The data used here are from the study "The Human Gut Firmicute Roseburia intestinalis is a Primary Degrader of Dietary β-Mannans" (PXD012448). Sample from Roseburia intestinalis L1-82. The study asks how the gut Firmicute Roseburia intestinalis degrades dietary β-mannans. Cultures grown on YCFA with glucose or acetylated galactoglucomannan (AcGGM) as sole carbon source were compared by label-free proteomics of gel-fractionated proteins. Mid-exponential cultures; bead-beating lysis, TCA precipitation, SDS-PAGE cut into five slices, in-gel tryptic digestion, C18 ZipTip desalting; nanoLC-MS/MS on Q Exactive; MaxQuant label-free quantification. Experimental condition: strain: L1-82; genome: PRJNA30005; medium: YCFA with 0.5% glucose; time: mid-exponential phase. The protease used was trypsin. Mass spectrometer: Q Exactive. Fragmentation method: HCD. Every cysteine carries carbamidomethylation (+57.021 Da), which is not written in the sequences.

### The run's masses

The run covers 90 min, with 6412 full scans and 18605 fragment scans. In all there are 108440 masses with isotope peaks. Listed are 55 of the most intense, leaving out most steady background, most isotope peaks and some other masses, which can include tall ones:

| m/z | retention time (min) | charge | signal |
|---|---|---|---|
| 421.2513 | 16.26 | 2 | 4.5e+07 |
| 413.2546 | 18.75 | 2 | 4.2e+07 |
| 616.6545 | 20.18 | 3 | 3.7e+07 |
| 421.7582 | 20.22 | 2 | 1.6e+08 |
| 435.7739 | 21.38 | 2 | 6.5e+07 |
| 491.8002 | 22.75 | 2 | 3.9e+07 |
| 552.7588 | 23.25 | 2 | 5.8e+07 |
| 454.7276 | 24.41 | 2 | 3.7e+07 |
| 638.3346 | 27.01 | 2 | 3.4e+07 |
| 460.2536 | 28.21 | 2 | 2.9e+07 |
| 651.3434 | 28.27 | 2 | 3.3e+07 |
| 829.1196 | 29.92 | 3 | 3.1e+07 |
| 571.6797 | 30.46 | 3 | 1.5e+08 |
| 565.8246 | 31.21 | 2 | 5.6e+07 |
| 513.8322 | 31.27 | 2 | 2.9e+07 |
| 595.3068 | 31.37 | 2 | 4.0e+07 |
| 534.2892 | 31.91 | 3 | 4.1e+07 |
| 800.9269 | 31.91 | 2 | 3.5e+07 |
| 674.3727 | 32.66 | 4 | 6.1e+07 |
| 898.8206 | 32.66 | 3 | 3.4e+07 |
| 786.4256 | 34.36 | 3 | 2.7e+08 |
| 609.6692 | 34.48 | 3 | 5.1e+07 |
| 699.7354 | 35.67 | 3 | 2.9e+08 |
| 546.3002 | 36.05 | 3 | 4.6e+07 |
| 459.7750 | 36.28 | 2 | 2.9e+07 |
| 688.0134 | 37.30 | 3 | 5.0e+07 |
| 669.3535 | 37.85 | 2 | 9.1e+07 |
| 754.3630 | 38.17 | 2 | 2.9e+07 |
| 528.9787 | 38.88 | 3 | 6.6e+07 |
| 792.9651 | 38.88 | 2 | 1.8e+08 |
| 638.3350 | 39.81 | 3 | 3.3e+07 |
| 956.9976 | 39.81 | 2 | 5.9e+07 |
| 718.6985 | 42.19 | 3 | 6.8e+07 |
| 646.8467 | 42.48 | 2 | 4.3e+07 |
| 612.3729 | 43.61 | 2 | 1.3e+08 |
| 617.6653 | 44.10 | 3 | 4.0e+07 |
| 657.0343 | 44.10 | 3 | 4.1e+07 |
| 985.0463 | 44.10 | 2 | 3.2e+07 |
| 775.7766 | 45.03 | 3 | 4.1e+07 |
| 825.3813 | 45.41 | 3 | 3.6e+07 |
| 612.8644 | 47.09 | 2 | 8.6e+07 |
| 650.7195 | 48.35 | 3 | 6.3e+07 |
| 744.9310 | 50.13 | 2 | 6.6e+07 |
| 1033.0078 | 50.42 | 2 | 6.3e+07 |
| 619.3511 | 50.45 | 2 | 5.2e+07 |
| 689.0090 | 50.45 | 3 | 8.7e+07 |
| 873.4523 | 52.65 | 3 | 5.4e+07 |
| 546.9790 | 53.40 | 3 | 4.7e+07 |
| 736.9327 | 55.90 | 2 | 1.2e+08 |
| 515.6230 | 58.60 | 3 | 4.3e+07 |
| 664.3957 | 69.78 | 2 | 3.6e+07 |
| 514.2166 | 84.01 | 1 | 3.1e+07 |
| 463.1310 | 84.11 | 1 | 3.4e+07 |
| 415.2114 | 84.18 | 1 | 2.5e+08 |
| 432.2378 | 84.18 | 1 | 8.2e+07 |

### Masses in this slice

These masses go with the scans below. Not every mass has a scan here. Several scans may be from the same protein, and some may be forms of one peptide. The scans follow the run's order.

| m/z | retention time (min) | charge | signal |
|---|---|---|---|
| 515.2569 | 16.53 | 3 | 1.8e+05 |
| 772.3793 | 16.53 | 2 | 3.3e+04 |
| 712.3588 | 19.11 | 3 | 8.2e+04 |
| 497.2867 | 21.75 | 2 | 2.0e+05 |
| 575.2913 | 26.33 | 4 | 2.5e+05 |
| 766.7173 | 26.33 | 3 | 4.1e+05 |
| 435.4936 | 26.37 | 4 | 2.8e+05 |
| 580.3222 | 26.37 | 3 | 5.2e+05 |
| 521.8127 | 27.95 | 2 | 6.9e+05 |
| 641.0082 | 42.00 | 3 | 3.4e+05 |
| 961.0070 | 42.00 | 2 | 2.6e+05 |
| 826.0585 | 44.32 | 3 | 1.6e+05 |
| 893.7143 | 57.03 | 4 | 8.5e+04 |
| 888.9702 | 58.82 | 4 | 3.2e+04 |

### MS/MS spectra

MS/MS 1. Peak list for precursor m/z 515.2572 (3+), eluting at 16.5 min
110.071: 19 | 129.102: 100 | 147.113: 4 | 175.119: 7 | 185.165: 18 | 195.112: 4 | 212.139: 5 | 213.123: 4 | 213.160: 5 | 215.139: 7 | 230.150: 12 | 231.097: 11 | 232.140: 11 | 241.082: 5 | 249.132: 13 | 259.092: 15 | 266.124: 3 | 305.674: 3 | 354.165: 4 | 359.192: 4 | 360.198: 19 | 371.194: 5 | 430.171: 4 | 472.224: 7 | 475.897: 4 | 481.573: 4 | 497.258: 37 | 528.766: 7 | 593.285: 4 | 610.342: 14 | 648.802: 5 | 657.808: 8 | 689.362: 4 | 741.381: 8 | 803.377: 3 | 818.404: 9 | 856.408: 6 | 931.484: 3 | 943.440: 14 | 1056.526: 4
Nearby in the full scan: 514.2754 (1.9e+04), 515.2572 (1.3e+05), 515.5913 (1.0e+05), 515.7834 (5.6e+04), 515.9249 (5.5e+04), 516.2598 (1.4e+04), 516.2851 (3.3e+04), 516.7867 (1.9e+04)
Top candidate: TKEELSDMIHQGR (99%)
Fragment annotation:
175.119	y1
232.140	y2
360.198	y3
497.258	y4
249.132	y4 2+
610.342	y5
305.674	y5 2+
741.381	y6
371.194	y6 2+
856.408	y7
943.440	y8
472.224	y8 2+
1056.526	y9
528.766	y9 2+
593.285	y10 2+
657.808	y11 2+
481.573	y12 3+
230.150	b2
359.192	b3
803.377	b7
648.802	y11-H2O 2+
212.139	b2-H2O
213.123	b2-NH3
231.097	int EE-CO
241.082	int EE-H2O
259.092	int EE
266.124	int HQ
110.071	imm. H

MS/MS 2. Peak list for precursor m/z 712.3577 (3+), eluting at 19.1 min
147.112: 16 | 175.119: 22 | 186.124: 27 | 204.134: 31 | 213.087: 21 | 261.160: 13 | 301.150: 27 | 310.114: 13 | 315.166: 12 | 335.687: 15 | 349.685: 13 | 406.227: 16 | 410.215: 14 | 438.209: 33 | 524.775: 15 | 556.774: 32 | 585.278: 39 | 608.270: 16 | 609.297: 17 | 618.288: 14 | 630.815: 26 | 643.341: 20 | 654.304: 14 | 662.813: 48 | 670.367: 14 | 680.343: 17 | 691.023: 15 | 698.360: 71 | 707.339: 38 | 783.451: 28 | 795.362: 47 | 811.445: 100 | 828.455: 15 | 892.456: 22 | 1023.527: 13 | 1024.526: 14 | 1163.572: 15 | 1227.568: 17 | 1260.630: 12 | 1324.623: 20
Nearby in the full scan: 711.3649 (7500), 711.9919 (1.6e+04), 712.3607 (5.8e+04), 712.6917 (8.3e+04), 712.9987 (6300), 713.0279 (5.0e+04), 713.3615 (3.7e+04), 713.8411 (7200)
Top candidate: KGDHFILPN[Deamidated]GYGKVEM[Oxidation]QGK (99%)
Fragment annotation:
147.112	y1
204.134	y2
608.270	y5
707.339	y6
892.456	y8
556.774	y10 2+
1227.568	y11
1324.623	y12
662.813	y12 2+
186.124	b2
301.150	b3
438.209	b4
585.278	b5
698.360	b6
349.685	b6 2+
811.445	b7
406.227	b7 2+
1023.527	b9
315.166	y3-NH3
643.341	y6-CH4SO
828.455	y8-CH4SO
524.775	y10-CH4SO 2+
1163.572	y11-CH4SO
1260.630	y12-CH4SO
630.815	y12-CH4SO 2+
654.304	y12-NH3 2+
410.215	a4
670.367	a6
783.451	a7
691.023	precursor-CH4SO 3+
213.087	int PN[Deamidated]
261.160	int FI
310.114	int GDH
618.288	int PN[Deamidated]GYGK
1024.526	b9 isotope

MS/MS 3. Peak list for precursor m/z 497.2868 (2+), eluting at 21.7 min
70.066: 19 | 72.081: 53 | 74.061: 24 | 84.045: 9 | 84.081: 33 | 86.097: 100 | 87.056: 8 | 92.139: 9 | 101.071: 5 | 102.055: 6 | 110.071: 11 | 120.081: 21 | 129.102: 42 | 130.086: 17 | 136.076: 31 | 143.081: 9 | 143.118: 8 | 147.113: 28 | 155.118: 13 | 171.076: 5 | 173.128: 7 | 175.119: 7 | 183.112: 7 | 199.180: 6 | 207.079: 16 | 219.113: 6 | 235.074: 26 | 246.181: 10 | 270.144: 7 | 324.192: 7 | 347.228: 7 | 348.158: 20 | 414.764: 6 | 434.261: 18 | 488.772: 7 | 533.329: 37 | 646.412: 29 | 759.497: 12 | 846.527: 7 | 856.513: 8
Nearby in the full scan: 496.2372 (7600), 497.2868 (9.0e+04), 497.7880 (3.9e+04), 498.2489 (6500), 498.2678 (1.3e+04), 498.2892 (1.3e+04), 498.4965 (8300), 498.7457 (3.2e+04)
Top candidate: M[Oxidation]SLIVSTVK (99%)
Fragment annotation:
147.113	y1
246.181	y2
347.228	y3
434.261	y4
533.329	y5
646.412	y6
759.497	y7
846.527	y8
235.074	b2
348.158	b3
129.102	y1-H2O
130.086	y1-NH3
414.764	y8-H2O 2+
171.076	b2-CH4SO
207.079	a2
488.772	precursor-NH3 2+
72.081	imm. V
74.061	imm. T
84.081	imm. K-NH3
86.097	imm. L/I

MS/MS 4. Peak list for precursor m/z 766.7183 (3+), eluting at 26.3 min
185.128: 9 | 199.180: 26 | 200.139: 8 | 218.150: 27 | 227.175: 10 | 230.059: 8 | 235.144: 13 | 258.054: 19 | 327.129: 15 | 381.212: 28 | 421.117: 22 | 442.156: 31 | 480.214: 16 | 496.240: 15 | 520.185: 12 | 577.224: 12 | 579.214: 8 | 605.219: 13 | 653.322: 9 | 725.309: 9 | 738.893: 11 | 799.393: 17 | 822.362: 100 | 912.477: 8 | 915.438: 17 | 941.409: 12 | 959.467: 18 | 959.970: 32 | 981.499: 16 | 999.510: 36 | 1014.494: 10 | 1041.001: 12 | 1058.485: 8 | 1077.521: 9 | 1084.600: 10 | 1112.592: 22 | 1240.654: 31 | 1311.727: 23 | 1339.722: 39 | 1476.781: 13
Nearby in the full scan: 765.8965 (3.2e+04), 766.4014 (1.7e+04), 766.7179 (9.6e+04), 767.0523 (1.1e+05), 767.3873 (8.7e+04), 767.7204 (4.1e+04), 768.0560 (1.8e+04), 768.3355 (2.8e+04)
Top candidate: IIDARDDLSIQVHPNDDYAK (99%)
Fragment annotation:
218.150	y2
381.212	y3
496.240	y4
725.309	y6
822.362	y7
480.214	y8 2+
1058.485	y9
227.175	b2
799.393	b7
912.477	b8
999.510	b9
1112.592	b10
1240.654	b11
1339.722	b12
1476.781	b13
738.893	b13 2+
959.467	b17 2+
1041.001	b18 2+
200.139	y2-H2O
941.409	y8-H2O
981.499	b9-H2O
199.180	a2
1084.600	a10
1311.727	a12
327.129	int PND
442.156	int PNDD
605.219	int PNDDY
959.970	b17 2+ isotope

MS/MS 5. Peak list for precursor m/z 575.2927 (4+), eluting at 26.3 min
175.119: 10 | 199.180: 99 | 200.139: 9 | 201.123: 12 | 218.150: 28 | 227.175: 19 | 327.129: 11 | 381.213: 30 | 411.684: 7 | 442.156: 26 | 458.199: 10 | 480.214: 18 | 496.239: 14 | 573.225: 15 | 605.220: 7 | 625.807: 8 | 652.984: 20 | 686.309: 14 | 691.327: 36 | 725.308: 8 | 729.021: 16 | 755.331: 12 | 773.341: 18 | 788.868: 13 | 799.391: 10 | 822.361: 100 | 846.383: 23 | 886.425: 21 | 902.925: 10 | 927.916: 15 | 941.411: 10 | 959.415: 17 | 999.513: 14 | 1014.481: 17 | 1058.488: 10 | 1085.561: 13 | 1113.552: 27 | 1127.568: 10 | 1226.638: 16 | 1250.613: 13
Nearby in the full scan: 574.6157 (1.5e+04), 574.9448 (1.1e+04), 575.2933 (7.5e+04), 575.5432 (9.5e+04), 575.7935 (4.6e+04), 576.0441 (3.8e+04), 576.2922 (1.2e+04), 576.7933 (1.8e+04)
The same neutral mass as scan 4, at another charge and at about the same time. The peaks in common include that scan's b9, y2, y3, y4, y6, y7, y8 2+ and y9.
Top candidate: IIDARDDLSIQVHPNDDYAK (98%)
Fragment annotation:
218.150	y2
381.213	y3
496.239	y4
725.308	y6
822.361	y7
411.684	y7 2+
959.415	y8
480.214	y8 2+
1058.488	y9
652.984	y17 3+
691.327	y18 3+
729.021	y19 3+
227.175	b2
799.391	b7
999.513	b9
200.139	y2-H2O
201.123	y2-NH3
941.411	y8-H2O
199.180	a2
327.129	int PND
442.156	int PNDD
458.199	int DARD
605.220	int PNDDY

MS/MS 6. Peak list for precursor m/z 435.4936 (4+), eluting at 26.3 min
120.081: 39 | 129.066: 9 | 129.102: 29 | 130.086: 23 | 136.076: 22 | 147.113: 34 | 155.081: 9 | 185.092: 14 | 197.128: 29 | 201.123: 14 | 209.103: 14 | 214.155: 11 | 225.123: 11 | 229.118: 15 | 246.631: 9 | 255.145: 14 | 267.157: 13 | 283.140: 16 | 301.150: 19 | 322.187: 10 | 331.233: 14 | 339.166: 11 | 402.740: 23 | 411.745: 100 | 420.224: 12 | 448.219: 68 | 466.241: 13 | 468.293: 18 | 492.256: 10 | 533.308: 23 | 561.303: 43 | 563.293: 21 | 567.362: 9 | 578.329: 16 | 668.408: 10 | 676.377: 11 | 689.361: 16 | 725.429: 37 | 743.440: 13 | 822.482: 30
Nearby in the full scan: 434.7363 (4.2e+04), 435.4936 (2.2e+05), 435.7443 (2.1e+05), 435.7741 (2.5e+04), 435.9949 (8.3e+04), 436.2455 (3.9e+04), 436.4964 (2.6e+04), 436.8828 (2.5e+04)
Top candidate: KGDFIQIDPGTVHAIK (99%)
Fragment annotation:
147.113	y1
331.233	y3
468.293	y4
567.362	y5
668.408	y6
725.429	y7
822.482	y8
411.745	y8 2+
301.150	b3
448.219	b4
561.303	b5
689.361	b6
129.102	y1-H2O
130.086	y1-NH3
402.740	y8-H2O 2+
283.140	b3-H2O
420.224	a4
533.308	a5
155.081	int PG
201.123	int TV
209.103	int HA
229.118	int ID
322.187	int HAI
492.256	int PGTVH
563.293	int PGTVHA
120.081	imm. F

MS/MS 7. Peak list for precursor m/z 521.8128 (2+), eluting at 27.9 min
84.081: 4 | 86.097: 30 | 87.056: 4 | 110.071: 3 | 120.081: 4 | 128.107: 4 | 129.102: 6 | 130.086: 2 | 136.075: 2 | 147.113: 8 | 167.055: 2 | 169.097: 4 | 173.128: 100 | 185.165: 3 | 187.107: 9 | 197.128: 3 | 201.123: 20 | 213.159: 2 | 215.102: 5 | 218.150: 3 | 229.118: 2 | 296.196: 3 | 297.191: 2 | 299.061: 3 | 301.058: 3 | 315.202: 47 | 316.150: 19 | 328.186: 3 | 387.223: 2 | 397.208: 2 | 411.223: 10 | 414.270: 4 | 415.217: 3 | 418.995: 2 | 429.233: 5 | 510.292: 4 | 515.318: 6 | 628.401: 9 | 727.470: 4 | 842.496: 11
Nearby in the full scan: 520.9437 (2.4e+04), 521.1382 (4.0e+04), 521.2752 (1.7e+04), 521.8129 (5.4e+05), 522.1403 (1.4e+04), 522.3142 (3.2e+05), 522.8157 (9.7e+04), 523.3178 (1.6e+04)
Top candidate: SIDVITVPAK (99%)
Fragment annotation:
147.113	y1
218.150	y2
315.202	y3
414.270	y4
515.318	y5
628.401	y6
727.470	y7
842.496	y8
201.123	b2
316.150	b3
415.217	b4
129.102	y1-H2O
130.086	y1-NH3
297.191	y3-H2O
397.208	b4-H2O
510.292	b5-H2O
173.128	a2
387.223	a4
169.097	int PA
185.165	int VI-CO
187.107	int DV-CO
197.128	int VP
213.159	int VI
215.102	int DV
229.118	int ID
328.186	int IDV
429.233	int DVIT
84.081	imm. K-NH3
86.097	imm. L/I

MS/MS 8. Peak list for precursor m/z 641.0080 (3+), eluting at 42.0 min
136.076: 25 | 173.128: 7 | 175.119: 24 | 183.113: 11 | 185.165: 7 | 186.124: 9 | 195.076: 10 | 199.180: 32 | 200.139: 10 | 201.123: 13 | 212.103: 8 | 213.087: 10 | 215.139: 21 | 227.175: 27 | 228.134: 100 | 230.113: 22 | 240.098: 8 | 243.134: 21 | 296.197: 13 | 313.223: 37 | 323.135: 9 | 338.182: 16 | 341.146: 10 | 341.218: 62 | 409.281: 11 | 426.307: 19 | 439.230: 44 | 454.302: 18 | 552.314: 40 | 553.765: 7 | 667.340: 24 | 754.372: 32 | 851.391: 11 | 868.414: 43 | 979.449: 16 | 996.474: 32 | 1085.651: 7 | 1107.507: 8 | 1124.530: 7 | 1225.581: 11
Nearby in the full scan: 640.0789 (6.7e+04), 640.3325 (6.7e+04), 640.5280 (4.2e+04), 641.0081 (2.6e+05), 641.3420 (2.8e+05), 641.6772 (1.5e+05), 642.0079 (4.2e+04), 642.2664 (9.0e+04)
Top candidate: GGLLILETQQNSDITYR (99%)
Fragment annotation:
175.119	y1
338.182	y2
439.230	y3
552.314	y4
667.340	y5
754.372	y6
868.414	y7
996.474	y8
1124.530	y9
1225.581	y10
228.134	b3
341.218	b4
454.302	b5
851.391	y7-NH3
979.449	y8-NH3
1107.507	y9-NH3
553.765	y9-H2O 2+
200.139	a3
313.223	a4
426.307	a5
199.180	int LL-CO
212.103	int TQ-H2O
215.139	int IT
227.175	int LL
230.113	int TQ
243.134	int LE
136.076	imm. Y

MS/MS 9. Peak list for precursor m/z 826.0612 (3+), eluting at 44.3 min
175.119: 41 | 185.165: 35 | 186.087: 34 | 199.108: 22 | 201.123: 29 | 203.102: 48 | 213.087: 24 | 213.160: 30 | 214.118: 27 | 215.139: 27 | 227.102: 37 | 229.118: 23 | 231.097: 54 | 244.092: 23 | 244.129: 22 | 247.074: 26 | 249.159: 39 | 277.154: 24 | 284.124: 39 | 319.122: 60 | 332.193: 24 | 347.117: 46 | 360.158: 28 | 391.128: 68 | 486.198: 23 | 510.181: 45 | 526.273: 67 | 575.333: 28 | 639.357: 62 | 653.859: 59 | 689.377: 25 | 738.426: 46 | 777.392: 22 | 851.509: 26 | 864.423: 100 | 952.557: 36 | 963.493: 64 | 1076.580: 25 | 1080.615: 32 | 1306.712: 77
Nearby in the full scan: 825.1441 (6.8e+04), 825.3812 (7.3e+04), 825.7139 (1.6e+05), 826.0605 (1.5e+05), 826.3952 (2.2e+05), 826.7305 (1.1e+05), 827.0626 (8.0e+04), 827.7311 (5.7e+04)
Top candidate: TECWYIMDAPEGATLVIGHNAK (99%)
Fragment annotation:
332.193	y3
526.273	y5
639.357	y6
738.426	y7
851.509	y8
952.557	y9
1080.615	y11
1306.712	y13
653.859	y13 2+
689.377	y14 2+
231.097	b2
391.128	b3
201.123	y2-NH3
213.087	b2-H2O
203.102	a2
185.165	int LV-CO
186.087	int NA
199.108	int PE-CO
213.160	int LV
215.139	int TL
227.102	int PE
247.074	int MD
249.159	int YI-CO
277.154	int YI
284.124	int DAP
319.122	int CW-CO
347.117	int CW
360.158	int IMD
510.181	int CWY

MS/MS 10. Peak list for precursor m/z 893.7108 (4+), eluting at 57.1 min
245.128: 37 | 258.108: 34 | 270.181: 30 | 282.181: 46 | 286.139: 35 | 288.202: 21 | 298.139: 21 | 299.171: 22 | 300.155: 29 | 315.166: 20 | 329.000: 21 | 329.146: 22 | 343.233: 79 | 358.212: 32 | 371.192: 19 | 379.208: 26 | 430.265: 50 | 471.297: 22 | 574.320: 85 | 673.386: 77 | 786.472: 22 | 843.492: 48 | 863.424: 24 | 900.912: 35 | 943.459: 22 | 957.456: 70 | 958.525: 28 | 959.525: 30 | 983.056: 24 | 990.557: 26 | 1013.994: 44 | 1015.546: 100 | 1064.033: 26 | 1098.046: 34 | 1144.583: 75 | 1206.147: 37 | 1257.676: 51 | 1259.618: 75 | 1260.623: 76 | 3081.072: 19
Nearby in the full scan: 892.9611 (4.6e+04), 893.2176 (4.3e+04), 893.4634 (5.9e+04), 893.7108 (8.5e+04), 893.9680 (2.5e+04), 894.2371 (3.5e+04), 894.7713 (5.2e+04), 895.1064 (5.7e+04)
Top candidate: ADVNGKM[Oxidation]EFEQKYPFLLVSVLEGDGIVGSSPVK with an M+3 precursor (90%)
Fragment annotation:
343.233	y3
430.265	y4
574.320	y6
673.386	y7
786.472	y8
843.492	y9
958.525	y10
1015.546	y11
1144.583	y12
1257.676	y13
286.139	b3
900.912	b15 2+
957.456	b16 2+
1013.994	b17 2+
1098.046	b19-H2O 2+
245.128	int PF
258.108	int EQ
270.181	int GIV
300.155	int LEG
329.146	int DVN
358.212	int PFL
371.192	int SSPV
471.297	int PFLL
959.525	y10 isotope

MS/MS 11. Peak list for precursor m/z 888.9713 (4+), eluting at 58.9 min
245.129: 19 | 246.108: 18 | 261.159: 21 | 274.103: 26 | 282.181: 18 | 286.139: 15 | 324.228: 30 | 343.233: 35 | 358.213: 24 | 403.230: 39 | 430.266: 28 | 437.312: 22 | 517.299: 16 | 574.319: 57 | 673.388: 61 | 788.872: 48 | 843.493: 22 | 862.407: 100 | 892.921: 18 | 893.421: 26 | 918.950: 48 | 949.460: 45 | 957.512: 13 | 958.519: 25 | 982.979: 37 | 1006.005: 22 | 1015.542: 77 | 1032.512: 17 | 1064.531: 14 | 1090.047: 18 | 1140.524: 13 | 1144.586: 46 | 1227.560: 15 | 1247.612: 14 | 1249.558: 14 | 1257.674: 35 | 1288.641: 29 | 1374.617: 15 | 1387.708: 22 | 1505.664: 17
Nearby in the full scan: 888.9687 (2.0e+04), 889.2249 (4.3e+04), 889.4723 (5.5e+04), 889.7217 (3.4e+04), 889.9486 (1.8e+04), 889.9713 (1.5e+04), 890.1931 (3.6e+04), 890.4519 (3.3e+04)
Top candidate: ADVNGKMEFEQKYPFLLVSVLEGDGIVGSSPVK (90%)
Fragment annotation:
343.233	y3
430.266	y4
517.299	y5
574.319	y6
673.388	y7
843.493	y9
958.519	y10
1015.542	y11
1144.586	y12
1257.674	y13
286.139	b3
1249.558	b11
892.921	b15 2+
949.460	b16 2+
1006.005	b17 2+
1090.047	b19-H2O 2+
245.129	int PF
261.159	int FL
358.213	int PFL
893.421	b15 2+ isotope

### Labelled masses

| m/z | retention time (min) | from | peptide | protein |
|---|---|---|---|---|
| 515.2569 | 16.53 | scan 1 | TKEELSDMIHQGR | bglA |
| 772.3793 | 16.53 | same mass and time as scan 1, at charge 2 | TKEELSDMIHQGR | bglA |
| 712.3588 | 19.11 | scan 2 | KGDHFILPN[Deamidated]GYGKVEM[Oxidation]QGK | bglA |
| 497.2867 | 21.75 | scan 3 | M[Oxidation]SLIVSTVK | bglA |
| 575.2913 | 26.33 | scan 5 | IIDARDDLSIQVHPNDDYAK | bglA |
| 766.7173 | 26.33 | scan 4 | IIDARDDLSIQVHPNDDYAK | bglA |
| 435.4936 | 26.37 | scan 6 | KGDFIQIDPGTVHAIK | bglA |
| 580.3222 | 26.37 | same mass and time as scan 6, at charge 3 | KGDFIQIDPGTVHAIK | bglA |
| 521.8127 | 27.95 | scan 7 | SIDVITVPAK | bglA |
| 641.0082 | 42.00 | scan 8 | GGLLILETQQNSDITYR | bglA |
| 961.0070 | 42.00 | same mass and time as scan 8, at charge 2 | GGLLILETQQNSDITYR | bglA |
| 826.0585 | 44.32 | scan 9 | TECWYIMDAPEGATLVIGHNAK | bglA |
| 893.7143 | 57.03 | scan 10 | ADVNGKM[Oxidation]EFEQKYPFLLVSVLEGDGIVGSSPVK with an M+3 precursor | bglA |
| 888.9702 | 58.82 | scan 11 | ADVNGKMEFEQKYPFLLVSVLEGDGIVGSSPVK | bglA |

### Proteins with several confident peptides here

- Scans 1, 2, 3, 4, 5, 6, 7, 8, 9, 10 and 11: 9 peptides of Beta-glucosidase (bglA, A0AAQ2Z6L0). These scans cover residues 541-560, 570-604, 616-648, 668-677 and 708-768 of its 768 residues.